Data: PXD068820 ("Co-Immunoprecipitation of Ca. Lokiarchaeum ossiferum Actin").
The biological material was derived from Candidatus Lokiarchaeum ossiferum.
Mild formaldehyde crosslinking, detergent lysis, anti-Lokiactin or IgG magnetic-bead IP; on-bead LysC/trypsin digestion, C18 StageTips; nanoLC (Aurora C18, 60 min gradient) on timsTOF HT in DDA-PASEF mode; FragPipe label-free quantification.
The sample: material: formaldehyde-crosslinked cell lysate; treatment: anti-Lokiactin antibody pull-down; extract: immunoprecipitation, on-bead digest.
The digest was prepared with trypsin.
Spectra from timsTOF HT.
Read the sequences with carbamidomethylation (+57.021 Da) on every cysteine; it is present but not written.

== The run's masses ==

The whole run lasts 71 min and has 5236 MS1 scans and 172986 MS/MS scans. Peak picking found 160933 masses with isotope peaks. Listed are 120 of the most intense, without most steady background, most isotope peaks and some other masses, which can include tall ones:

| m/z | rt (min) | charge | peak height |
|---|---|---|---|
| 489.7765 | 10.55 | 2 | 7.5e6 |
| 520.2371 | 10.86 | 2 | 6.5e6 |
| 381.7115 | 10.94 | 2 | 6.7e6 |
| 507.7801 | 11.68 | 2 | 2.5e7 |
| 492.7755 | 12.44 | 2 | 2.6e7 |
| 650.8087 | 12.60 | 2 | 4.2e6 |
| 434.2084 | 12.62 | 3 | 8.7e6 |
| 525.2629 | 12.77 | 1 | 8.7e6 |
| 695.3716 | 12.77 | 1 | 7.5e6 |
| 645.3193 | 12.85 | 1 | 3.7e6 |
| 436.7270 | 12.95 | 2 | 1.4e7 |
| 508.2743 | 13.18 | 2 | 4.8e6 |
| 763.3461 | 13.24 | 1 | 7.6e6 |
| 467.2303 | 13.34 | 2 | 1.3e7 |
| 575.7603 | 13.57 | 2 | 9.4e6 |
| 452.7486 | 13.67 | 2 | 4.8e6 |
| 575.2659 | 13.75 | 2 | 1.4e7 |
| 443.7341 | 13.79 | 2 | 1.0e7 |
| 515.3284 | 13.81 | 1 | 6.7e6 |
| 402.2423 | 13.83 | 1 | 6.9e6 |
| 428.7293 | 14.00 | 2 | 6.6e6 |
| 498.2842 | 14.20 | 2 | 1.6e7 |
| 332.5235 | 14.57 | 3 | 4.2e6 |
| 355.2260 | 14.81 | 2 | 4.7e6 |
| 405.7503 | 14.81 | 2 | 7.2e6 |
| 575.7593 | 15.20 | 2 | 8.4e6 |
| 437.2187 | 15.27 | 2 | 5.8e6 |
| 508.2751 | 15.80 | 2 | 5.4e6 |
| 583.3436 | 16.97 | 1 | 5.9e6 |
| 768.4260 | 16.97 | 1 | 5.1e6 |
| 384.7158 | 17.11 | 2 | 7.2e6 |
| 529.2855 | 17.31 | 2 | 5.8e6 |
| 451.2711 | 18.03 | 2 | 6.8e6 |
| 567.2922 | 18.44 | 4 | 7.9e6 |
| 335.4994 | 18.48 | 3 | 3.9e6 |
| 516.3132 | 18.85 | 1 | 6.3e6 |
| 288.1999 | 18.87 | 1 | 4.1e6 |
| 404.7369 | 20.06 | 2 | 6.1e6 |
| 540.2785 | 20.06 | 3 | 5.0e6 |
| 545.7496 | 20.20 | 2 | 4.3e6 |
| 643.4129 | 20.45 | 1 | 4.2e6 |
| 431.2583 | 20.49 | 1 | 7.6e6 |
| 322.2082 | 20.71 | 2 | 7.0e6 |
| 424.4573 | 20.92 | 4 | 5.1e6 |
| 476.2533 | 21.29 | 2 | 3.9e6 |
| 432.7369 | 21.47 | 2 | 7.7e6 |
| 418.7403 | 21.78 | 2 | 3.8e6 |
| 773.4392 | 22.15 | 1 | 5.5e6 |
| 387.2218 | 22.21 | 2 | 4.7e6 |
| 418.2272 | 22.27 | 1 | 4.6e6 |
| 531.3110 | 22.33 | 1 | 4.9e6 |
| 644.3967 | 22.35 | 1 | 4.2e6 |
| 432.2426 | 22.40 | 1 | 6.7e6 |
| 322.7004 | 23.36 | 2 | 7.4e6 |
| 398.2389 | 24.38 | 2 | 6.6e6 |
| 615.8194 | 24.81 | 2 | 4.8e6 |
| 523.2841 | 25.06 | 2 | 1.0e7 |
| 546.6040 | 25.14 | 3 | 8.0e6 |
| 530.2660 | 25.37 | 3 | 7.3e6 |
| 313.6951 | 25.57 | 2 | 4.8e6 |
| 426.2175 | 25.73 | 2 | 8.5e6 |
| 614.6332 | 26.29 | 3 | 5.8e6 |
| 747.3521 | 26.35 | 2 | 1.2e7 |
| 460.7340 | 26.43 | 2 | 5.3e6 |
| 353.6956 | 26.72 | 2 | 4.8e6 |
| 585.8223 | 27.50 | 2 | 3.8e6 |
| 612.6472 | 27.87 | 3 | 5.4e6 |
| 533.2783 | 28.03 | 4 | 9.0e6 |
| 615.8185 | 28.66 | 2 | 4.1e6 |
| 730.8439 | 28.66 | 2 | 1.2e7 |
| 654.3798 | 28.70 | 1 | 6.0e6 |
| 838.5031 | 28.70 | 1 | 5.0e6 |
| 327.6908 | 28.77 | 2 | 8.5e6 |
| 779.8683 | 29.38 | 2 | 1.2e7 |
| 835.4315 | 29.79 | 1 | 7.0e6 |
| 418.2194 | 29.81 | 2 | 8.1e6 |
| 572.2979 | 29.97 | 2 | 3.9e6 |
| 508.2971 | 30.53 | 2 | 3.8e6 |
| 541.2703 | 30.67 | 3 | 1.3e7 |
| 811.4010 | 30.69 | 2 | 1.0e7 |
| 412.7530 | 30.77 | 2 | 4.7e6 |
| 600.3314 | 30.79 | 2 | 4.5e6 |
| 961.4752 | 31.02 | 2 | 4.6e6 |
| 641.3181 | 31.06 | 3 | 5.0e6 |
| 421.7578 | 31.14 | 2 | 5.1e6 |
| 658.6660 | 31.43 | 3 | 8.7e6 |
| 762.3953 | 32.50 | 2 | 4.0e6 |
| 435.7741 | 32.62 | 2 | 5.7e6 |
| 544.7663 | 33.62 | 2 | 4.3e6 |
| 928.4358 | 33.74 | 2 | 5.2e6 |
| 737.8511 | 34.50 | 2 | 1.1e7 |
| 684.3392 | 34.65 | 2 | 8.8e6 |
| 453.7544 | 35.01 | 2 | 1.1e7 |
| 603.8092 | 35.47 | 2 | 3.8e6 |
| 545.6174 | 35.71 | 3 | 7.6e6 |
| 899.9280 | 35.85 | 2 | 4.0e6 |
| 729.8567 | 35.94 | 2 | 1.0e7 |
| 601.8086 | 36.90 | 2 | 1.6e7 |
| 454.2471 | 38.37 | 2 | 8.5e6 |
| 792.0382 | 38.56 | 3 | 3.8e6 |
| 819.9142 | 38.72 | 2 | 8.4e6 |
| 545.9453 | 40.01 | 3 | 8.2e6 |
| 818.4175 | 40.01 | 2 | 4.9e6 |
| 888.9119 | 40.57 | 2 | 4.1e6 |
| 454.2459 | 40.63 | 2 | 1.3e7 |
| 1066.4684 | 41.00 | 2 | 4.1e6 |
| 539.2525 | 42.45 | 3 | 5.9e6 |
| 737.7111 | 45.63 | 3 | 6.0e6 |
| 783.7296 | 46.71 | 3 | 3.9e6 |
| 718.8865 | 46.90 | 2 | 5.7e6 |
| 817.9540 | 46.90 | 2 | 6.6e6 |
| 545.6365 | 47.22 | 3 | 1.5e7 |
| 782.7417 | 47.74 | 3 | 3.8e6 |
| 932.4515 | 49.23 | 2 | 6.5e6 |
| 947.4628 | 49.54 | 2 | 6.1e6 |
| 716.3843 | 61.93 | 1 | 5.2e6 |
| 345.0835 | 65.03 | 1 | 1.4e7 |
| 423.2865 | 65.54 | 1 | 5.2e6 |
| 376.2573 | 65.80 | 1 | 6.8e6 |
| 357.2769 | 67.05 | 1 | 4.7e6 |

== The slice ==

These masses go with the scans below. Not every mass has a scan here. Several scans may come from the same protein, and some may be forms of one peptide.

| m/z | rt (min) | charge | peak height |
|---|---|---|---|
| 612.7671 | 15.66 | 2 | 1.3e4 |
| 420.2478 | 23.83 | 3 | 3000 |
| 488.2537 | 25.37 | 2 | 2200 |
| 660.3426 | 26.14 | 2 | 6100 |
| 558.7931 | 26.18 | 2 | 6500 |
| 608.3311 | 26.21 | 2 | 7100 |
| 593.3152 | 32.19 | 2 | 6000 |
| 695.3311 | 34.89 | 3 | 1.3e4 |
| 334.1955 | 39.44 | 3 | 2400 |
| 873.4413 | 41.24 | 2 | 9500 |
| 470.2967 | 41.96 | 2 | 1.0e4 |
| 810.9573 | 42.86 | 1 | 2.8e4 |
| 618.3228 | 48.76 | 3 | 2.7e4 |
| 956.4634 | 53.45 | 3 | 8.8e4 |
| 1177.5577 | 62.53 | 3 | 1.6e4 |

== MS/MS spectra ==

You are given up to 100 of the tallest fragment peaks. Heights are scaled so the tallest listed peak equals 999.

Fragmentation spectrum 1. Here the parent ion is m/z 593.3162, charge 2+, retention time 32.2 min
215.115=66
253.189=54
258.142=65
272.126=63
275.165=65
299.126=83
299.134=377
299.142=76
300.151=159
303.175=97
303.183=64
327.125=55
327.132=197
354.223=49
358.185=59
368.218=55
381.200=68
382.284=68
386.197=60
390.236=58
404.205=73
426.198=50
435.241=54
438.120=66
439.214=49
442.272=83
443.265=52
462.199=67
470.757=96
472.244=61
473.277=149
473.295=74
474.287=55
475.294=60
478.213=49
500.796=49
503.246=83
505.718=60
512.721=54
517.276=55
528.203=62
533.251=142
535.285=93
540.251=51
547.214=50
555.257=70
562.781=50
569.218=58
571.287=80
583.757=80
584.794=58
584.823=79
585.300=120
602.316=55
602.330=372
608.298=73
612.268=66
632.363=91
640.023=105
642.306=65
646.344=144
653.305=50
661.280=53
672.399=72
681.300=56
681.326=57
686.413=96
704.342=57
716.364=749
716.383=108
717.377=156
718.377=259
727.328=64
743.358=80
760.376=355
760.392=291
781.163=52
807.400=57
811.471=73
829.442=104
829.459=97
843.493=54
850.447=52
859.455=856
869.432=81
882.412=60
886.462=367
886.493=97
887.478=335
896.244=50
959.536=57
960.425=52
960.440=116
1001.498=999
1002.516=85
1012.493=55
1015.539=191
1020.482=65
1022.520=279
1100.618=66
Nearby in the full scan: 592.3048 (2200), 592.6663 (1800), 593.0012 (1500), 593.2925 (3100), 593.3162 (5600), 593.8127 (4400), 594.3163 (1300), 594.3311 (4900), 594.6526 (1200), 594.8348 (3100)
Matched peaks:
y2 +QR 303.18
y4 +GI 473.28
y5 +E 602.33
y6 +N 716.36
y7 +L 829.46
y8 +G 886.46
y9 +D 1001.50
b3 +ALD 300.15
y5-NH3 585.30
y8-NH3 869.43
p-NH3(2+) 584.79
Putative IDs:
1. ALDGLNEGIQR, high, 99%
From: Chromosome partition protein Smc (NEF87_002888, A0ABY6HSX0)

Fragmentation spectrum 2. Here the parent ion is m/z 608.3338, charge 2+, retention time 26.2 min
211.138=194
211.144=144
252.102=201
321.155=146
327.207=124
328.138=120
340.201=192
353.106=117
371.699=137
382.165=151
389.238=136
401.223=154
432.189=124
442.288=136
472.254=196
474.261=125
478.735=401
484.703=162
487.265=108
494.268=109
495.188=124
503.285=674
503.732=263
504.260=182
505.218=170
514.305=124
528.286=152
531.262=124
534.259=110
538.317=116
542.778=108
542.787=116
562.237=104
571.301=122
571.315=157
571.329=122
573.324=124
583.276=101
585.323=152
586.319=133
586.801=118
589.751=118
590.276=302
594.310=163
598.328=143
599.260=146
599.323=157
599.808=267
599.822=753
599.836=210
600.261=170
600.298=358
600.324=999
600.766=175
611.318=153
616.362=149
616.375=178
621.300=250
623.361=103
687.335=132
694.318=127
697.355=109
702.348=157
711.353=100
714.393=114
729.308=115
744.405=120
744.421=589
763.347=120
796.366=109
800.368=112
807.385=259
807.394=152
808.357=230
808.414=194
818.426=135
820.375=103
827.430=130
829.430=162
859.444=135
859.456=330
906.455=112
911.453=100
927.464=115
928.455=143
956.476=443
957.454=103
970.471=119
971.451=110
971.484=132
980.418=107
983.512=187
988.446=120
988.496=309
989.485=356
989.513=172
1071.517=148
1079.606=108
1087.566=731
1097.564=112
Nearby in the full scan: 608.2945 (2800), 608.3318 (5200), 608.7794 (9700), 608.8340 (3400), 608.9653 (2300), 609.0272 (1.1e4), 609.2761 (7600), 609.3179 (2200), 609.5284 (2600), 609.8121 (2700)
Matched peaks:
y3 +ELK 389.24
y4 +N 503.29
y5 +I 616.36
y6 +Q 744.42
y7 +D 859.46
y8 +E 988.50
y9 +V 1087.57
b5 600.30
b7 +IN 827.43
b8 +E 956.48
b8(2+) 478.74
y8-H2O 970.47
y8-NH3 971.48
b2-NH3 211.14
b5-NH3 583.28
p-H2O(2+) 599.32
p-NH3(2+) 599.82
Putative IDs:
1. KVEDQINELK, high, 99%
From: Chromosome partition protein Smc (NEF87_002888, A0ABY6HSX0)

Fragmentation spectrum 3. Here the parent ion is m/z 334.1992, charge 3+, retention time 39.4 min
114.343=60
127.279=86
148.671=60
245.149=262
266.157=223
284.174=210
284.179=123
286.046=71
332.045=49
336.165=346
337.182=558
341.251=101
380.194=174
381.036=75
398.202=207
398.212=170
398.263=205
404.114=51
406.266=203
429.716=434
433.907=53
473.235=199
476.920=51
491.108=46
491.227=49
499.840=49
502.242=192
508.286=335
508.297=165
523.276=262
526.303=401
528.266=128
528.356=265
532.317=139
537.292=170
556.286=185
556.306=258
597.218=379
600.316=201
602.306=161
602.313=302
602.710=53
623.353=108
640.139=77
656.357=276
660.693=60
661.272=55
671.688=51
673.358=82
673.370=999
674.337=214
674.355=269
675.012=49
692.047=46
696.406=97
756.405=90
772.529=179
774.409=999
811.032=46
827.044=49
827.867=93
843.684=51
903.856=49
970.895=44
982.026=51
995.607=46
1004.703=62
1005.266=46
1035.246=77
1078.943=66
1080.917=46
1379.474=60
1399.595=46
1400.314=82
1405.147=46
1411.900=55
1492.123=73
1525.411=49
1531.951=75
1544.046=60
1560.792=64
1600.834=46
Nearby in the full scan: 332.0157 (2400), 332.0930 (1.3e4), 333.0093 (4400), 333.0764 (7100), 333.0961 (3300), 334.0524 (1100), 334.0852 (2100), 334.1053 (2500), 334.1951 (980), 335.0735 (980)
Matched peaks:
y2 +HK 284.17
y4 +EL 526.30
y5 +F 673.37
y5(2+) 337.18
y6 +T 774.41
y4-H2O 508.29
y6-H2O 756.41
int(ELH) 380.19
Putative IDs:
1. LLTFELHK, fairly high, 95%
From: Uncharacterized protein (NEF87_004636, A0ABY6HYD1)

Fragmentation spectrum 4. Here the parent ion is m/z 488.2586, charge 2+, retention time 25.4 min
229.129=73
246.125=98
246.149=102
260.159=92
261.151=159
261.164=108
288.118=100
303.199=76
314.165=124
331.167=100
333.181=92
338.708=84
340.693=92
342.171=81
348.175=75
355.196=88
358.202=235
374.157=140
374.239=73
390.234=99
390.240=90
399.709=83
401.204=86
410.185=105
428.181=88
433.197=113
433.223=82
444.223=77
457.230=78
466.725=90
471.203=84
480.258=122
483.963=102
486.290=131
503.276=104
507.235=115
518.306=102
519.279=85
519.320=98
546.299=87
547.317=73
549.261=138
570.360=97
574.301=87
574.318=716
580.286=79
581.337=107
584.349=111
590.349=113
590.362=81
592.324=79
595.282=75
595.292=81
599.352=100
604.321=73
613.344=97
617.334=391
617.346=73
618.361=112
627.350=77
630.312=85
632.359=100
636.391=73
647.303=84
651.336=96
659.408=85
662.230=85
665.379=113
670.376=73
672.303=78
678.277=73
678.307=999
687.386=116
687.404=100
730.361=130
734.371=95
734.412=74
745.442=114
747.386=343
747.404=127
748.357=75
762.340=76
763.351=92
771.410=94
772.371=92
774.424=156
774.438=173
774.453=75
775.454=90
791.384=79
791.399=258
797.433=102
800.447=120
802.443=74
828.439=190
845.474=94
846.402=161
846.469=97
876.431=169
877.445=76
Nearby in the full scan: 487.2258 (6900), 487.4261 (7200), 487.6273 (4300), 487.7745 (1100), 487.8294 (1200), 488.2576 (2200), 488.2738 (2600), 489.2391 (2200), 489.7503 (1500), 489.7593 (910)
Matched peaks:
y2 +NK 261.15
y3 +I 374.24
y4 +E 503.28
y5 +A 574.32
y6 +I 687.40
y7 +S 774.44
y8 +A 845.47
b3 +EAS 288.12
b4 +I 401.20
y6-NH3 670.38
y8-NH3 828.44
Putative IDs:
1. EASIAEINK isolated at M+1, high, 99%
From: Chromosome partition protein Smc (NEF87_002888, A0ABY6HSX0)

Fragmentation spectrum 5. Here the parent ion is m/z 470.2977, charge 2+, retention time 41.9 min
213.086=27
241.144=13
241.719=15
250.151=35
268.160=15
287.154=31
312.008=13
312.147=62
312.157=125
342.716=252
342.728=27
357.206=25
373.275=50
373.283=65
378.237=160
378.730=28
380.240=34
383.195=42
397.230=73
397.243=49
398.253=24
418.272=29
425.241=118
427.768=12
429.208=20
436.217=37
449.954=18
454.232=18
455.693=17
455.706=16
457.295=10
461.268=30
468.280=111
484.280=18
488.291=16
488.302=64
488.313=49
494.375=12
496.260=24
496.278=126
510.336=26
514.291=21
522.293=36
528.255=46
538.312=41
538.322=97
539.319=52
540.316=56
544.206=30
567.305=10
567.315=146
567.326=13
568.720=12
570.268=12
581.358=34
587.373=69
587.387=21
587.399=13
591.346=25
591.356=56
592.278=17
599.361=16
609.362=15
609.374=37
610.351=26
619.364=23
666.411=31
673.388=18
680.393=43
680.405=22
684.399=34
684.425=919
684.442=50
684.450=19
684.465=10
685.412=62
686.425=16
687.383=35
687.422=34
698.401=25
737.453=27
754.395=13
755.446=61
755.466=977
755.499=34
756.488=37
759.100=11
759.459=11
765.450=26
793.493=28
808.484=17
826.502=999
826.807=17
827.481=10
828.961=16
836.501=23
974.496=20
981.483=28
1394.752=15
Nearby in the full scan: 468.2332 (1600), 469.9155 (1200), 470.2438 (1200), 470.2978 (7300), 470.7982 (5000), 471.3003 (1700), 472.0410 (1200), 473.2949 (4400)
Matched peaks:
y3 +IIK 373.28
y4 +D 488.30
y5 +V 587.37
y6 +P 684.43
y6(2+) 342.72
y7 +A 755.47
y7(2+) 378.24
y8 +A 826.50
b6 567.32
b7 +I 680.39
b8 +I 793.49
y6-H2O 666.41
y7-H2O 737.45
y8-H2O 808.48
a6 539.32
int(PVD) 312.16
int(APVD) 383.20
int(PVDI) 425.24
int(PVDII) 538.32
Putative IDs:
1. IAAPVDIIK, high, 99%
From: Uncharacterized protein (NEF87_004636, A0ABY6HYD1)

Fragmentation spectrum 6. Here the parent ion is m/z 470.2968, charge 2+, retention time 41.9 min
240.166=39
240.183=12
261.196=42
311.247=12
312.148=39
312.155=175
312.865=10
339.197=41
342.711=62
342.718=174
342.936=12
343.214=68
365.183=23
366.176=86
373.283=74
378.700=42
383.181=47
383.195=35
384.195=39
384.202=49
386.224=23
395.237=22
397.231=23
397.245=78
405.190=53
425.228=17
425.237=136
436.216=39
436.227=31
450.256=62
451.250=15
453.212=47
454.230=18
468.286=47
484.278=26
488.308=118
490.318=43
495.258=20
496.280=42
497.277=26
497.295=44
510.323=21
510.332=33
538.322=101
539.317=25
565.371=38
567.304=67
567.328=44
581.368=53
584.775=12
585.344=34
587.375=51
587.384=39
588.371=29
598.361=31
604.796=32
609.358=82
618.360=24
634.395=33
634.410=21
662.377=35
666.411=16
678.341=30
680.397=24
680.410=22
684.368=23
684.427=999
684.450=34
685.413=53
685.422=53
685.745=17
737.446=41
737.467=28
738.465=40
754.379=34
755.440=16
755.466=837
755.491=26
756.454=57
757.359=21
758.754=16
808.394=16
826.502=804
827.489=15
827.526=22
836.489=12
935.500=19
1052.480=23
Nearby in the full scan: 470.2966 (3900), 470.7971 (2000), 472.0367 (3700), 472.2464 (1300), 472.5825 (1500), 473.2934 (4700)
Same precursor as scan 5 and at about the same time. Shared peaks include that scan's b7, y3, y4, y5, y6, y6(2+), y7 and y8.
Matched peaks:
y3 +IIK 373.28
y4 +D 488.31
y5 +V 587.38
y6 +P 684.43
y6(2+) 342.72
y7 +A 755.47
y8 +A 826.50
b7 680.40
int(PVD) 312.16
int(APVD) 383.20
int(PVDI) 425.24
int(PVDII) 538.32
Putative IDs:
1. IAAPVDIIK, high, 99%
From: Uncharacterized protein (NEF87_004636, A0ABY6HYD1)

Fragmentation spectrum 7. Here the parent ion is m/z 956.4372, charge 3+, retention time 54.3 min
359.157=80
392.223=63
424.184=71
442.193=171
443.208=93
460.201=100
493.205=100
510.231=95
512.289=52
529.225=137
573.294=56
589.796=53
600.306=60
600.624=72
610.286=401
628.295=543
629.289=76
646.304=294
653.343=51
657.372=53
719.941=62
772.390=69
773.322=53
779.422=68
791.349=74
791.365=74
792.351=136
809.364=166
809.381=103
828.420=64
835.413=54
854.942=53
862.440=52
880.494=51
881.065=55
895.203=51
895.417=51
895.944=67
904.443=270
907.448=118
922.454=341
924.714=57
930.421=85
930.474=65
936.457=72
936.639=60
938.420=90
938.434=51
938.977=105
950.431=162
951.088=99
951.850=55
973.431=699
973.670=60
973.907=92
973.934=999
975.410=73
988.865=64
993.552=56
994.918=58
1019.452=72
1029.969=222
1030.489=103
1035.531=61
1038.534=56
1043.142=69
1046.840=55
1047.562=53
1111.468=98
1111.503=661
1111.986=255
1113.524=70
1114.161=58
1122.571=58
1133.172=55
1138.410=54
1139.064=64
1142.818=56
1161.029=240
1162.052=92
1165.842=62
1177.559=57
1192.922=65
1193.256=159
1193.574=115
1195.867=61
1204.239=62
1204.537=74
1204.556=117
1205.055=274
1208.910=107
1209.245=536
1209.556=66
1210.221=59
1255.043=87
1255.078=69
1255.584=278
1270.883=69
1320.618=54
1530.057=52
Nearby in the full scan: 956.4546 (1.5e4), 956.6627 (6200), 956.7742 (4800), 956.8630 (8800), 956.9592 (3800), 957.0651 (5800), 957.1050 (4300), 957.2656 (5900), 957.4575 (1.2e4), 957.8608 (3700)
Matched peaks:
y6 772.39
y16(2+) 973.43
y17(2+) +I 1029.97
y18(2+) +Y 1111.50
y19(2+) +V 1161.03
y20(2+) +S 1204.56
y21(2+) +T 1255.08
b4 359.16
b5 +T 460.20
b7 +SV 646.30
b8 +Y 809.36
b9 +I 922.45
y8-H2O 1030.49
b5-H2O 442.19
b6-H2O 529.23
b7-H2O 628.30
b8-H2O 791.37
b9-H2O 904.44
p-H2O(3+) 950.43
y16(2+) isotope 973.93
y20(2+) isotope 1205.06
Putative IDs:
1. ETGATSVYIPSGMVCEHEFYAYIDK, fairly high, 90%
From: Uncharacterized protein (NEF87_004636, A0ABY6HYD1)

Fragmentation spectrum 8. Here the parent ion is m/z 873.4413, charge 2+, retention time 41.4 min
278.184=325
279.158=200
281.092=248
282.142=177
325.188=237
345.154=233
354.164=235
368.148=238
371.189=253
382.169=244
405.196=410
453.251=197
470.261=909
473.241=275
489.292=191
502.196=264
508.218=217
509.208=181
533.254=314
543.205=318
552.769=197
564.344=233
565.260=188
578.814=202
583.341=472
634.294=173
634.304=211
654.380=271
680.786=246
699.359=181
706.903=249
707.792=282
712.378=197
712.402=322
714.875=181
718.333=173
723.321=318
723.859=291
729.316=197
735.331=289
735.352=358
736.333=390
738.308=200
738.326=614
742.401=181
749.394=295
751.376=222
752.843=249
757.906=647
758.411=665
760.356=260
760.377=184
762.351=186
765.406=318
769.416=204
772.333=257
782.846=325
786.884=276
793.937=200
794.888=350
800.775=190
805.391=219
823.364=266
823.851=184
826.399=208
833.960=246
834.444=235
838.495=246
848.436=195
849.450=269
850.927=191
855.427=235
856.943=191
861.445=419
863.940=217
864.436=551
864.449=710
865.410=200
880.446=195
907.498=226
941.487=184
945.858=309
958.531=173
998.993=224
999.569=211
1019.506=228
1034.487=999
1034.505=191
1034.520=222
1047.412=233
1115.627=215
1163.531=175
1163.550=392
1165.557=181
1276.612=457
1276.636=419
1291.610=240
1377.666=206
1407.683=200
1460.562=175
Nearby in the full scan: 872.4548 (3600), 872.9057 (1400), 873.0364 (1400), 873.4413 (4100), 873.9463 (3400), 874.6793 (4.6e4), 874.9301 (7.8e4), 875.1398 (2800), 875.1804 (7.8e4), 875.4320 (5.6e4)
Matched peaks:
y3 +EEK 405.20
y4 +Q 533.25
y5 +T 634.30
y6 +T 735.35
y7 +I 848.44
y9 +GE 1034.51
y10 +E 1163.55
y11 +L 1276.64
b3 +QIE 371.19
b4 +V 470.26
b5 +L 583.34
b6 +E 712.38
b7 +G 769.42
y6-NH3 718.33
b3-NH3 354.16
b8-H2O 880.45
p-H2O(2+) 864.44
Putative IDs:
1. QIEVLEGEITTQEEK, high, 99%
From: Chromosome partition protein Smc (NEF87_002888, A0ABY6HSX0)

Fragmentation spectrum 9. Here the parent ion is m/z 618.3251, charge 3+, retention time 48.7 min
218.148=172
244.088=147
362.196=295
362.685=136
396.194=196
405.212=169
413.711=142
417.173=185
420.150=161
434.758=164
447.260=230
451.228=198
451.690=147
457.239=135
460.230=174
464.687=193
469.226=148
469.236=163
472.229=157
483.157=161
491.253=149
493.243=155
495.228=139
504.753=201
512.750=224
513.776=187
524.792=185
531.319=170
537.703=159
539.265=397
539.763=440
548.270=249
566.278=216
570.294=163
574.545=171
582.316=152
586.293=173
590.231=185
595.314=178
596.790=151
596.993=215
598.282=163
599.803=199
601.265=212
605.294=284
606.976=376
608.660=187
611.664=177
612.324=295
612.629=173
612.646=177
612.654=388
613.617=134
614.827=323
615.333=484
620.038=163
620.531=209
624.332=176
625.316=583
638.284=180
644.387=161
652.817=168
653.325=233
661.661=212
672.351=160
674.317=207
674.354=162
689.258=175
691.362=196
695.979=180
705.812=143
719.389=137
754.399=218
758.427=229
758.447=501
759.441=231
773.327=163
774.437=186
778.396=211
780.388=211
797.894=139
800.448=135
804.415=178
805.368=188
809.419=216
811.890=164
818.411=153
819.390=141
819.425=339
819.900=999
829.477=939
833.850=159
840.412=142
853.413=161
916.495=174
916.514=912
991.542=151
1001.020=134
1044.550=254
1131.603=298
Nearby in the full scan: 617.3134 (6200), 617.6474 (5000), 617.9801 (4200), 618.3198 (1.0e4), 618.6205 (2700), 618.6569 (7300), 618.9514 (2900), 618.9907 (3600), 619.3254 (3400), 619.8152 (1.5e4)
Matched peaks: -
Putative IDs: unknown

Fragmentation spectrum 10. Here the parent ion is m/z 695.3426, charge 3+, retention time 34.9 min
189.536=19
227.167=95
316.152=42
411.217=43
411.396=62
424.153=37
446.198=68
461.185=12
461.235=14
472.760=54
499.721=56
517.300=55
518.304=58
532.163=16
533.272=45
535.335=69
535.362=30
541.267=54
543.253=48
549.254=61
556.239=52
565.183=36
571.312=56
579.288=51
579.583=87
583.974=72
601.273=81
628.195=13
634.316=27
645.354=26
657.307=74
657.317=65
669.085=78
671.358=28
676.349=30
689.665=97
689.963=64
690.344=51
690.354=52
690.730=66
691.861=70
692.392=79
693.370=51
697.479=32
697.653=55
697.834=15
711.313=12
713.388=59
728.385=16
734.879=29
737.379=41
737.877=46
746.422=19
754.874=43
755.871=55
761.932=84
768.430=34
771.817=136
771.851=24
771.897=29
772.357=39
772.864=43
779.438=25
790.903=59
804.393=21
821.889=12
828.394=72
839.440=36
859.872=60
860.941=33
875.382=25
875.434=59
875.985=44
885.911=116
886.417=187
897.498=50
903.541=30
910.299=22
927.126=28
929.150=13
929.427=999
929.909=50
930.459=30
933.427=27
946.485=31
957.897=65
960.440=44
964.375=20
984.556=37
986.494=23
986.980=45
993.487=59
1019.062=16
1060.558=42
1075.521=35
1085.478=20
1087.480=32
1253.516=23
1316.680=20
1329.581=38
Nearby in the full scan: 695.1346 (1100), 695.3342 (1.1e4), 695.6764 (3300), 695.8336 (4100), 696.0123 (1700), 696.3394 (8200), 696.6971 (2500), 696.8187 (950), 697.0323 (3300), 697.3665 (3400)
Matched peaks:
y9 1085.48
y9(2+) 543.25
y13(2+) 771.85
y14(2+) +I 828.39
y15(2+) +D 885.91
y16(2+) +S 929.43
b6 671.36
b12(2+) 690.34
b13(2+) +E 754.87
b4-H2O 411.22
b17-H2O(2+) 960.44
p-NH3(3+) 689.67
int(ISD) 316.15
y13(2+) isotope 772.36
y13(2+) 2nd isotope 772.86
y15(2+) isotope 886.42
Putative IDs:
1. LISDIETLNHENEEAQTK, fairly high, 90%
From: Chromosome partition protein Smc (NEF87_002888, A0ABY6HSX0)

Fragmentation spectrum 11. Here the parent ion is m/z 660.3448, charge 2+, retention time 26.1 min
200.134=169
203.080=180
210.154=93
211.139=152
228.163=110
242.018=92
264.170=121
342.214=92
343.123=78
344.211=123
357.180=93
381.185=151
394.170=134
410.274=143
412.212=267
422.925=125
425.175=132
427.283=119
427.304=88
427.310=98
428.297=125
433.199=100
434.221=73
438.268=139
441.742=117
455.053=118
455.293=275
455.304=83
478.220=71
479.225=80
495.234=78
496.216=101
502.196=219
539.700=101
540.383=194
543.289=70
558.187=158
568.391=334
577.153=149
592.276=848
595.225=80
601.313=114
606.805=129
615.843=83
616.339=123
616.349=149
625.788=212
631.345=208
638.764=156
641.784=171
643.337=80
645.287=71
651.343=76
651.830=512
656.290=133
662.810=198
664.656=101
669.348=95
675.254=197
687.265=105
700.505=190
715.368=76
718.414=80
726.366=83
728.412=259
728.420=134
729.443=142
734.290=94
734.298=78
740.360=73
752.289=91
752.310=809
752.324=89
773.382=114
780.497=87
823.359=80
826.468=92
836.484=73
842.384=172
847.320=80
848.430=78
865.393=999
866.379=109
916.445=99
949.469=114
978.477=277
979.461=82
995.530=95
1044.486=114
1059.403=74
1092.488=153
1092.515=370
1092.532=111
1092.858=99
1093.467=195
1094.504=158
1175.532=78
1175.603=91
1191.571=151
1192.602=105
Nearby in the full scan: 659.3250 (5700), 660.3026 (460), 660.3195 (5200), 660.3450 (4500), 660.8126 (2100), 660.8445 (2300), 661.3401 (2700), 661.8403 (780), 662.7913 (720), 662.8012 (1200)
Matched peaks:
y3 +CSK 394.17
y5 +PT 592.28
y6 +C 752.31
y7 +I 865.39
y7(2+) 433.20
y8 +I 978.48
y9 +N 1092.52
y10 +V 1191.57
b3 +KVN 342.21
b4 +I 455.29
b5 +I 568.39
b6 +C 728.41
y6-H2O 734.30
b4-NH3 438.27
a4 427.30
a5 540.38
p-H2O(2+) 651.34
p-NH3(2+) 651.83
Putative IDs:
1. KVNIICPTCSK, high, 99%
From: Uncharacterized protein (NEF87_004636, A0ABY6HYD1)

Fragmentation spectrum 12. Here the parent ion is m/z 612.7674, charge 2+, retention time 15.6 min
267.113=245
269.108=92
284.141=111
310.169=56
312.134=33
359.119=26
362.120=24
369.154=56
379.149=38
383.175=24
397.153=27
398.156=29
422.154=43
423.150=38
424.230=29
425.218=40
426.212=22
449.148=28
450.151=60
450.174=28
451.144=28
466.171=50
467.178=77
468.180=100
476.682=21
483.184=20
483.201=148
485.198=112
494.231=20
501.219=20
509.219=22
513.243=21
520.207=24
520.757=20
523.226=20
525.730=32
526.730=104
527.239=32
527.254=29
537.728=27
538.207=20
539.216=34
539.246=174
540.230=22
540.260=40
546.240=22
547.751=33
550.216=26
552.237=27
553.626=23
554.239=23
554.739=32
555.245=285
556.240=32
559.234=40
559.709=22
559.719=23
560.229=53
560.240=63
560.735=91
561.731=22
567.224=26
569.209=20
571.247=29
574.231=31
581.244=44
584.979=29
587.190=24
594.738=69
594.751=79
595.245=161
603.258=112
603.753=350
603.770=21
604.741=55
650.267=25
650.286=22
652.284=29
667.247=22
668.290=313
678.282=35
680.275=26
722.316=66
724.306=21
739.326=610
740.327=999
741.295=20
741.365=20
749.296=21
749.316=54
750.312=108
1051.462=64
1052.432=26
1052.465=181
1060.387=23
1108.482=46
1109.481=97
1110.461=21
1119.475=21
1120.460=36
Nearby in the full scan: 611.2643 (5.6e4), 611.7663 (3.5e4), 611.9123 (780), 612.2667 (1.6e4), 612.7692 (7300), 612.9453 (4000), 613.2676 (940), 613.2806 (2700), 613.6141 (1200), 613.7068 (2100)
Matched peaks: -
Putative IDs: no confident match

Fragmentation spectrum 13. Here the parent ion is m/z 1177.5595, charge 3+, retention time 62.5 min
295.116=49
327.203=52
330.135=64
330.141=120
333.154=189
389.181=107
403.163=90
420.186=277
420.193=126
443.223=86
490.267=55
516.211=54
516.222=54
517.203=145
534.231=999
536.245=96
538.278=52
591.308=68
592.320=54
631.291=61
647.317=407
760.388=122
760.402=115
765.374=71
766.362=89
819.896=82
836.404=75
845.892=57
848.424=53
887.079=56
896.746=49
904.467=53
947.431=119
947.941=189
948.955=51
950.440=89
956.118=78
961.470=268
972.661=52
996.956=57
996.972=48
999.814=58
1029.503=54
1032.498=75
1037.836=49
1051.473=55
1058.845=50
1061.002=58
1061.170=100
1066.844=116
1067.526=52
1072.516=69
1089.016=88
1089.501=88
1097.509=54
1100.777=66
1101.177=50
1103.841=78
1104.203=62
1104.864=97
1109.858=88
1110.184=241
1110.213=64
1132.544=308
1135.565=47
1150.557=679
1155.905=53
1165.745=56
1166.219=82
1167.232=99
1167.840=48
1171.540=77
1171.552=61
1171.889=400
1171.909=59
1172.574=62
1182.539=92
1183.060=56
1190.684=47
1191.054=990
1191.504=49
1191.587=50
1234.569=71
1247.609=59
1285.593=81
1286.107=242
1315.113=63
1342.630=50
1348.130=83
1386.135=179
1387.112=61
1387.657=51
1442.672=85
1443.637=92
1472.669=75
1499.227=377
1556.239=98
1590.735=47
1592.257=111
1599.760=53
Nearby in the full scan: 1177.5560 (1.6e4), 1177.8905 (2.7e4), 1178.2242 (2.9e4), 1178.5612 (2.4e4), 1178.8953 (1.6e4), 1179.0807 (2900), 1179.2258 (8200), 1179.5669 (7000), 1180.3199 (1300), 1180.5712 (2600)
Matched peaks: -
Putative IDs: no confident match

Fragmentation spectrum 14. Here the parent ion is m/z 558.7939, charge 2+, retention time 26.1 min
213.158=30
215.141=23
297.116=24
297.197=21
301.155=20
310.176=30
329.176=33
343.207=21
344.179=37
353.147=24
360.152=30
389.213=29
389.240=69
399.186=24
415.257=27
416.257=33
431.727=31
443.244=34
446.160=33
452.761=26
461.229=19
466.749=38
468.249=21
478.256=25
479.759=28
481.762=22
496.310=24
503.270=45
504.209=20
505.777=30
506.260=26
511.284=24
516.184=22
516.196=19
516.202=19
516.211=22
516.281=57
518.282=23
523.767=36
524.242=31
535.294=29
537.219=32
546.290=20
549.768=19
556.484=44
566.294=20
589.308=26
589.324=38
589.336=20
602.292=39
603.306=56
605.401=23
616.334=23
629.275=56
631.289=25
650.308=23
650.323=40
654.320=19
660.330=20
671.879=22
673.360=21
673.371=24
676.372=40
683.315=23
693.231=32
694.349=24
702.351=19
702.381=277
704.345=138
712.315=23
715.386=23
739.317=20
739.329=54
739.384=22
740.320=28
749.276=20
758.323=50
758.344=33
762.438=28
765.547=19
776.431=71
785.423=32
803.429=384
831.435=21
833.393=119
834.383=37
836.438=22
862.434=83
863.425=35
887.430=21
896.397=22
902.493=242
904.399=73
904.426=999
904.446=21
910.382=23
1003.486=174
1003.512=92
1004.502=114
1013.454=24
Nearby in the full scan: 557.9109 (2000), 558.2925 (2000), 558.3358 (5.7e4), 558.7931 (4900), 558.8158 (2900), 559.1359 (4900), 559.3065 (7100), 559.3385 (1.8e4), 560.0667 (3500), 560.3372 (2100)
Matched peaks:
y3 +IEK 389.24
y4 +E 518.28
y5 +A 589.32
y6 +D 704.35
y7 +E 833.39
y8 +A 904.43
y9 +V 1003.49
b2 +IV 213.16
Putative IDs:
1. IVAEDAEIEK, high, 99%
From: Chromosome partition protein Smc (NEF87_002888, A0ABY6HSX0)

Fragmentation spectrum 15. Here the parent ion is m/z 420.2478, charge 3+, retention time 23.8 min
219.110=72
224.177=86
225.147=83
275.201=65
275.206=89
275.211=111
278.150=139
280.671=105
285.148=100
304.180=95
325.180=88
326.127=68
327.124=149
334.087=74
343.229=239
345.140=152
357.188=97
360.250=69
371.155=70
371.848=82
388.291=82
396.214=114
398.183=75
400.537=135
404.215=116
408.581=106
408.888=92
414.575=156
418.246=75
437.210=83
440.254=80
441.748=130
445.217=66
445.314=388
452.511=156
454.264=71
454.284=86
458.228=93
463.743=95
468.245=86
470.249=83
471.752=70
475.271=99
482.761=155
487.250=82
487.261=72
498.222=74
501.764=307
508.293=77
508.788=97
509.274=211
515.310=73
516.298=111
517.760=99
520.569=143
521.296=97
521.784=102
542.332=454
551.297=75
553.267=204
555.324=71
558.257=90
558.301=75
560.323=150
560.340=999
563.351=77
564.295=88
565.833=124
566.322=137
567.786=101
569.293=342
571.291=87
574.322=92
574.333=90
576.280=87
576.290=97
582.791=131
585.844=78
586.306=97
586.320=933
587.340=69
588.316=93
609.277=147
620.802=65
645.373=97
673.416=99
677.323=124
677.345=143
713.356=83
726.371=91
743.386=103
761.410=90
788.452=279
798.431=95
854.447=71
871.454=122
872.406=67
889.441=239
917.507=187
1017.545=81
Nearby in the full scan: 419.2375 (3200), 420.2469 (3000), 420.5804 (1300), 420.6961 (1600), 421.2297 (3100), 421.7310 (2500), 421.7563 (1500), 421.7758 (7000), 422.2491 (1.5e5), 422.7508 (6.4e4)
Matched peaks:
y2 +KK 275.21
y3 +I 388.29
y4 +G 445.31
y5 +D 560.34
y5(2+) 280.67
y6 +L 673.42
y7 +D 788.45
y9 +TQ 1017.55
y9(2+) 509.27
y10(2+) +L 565.83
b3 +KLT 343.23
b5 +QD 586.32
b8 +LDG 871.45
y5-H2O 542.33
b2-H2O 224.18
b4-NH3 454.26
b5-NH3 569.29
b5-NH3(2+) 285.15
p-NH3(3+) 414.58
int(TQD) 345.14
Putative IDs:
1. KLTQDLDGIKK, high, 99%
From: Chromosome partition protein Smc (NEF87_002888, A0ABY6HSX0)

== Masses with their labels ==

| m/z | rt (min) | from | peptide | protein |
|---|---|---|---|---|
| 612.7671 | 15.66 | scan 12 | unlabelled | - |
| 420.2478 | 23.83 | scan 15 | KLTQDLDGIKK | Chromosome partition protein Smc (A0ABY6HSX0) |
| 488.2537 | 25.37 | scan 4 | EASIAEINK isolated at M+1 | Chromosome partition protein Smc (A0ABY6HSX0) |
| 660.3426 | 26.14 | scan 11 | KVNIICPTCSK | Uncharacterized protein (A0ABY6HYD1) |
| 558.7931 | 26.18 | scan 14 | IVAEDAEIEK | Chromosome partition protein Smc (A0ABY6HSX0) |
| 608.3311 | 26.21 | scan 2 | KVEDQINELK | Chromosome partition protein Smc (A0ABY6HSX0) |
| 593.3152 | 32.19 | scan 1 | ALDGLNEGIQR | Chromosome partition protein Smc (A0ABY6HSX0) |
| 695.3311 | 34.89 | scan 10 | LISDIETLNHENEEAQTK | Chromosome partition protein Smc (A0ABY6HSX0) |
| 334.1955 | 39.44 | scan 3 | LLTFELHK | Uncharacterized protein (A0ABY6HYD1) |
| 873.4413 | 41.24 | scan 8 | QIEVLEGEITTQEEK | Chromosome partition protein Smc (A0ABY6HSX0) |
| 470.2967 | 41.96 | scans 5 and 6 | IAAPVDIIK | Uncharacterized protein (A0ABY6HYD1) |
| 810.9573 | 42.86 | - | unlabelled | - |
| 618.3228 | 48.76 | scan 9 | unlabelled | - |
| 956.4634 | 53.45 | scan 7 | ETGATSVYIPSGMVCEHEFYAYIDK | Uncharacterized protein (A0ABY6HYD1) |
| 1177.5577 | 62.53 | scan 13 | unlabelled | - |

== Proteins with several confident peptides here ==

- Scans 1, 2, 4, 8, 10, 14 and 15: 7 peptides of Chromosome partition protein Smc (NEF87_002888, A0ABY6HSX0). These scans cover residues 390-398, 548-557, 834-844, 914-924, 1053-1070 and 1077-1101 of its 1505 residues.
- Scans 3, 5, 6, 7 and 11: 4 peptides of Uncharacterized protein (NEF87_004636, A0ABY6HYD1). These scans cover residues 7-17, 21-29, 32-56 and 345-352 of its 369 residues.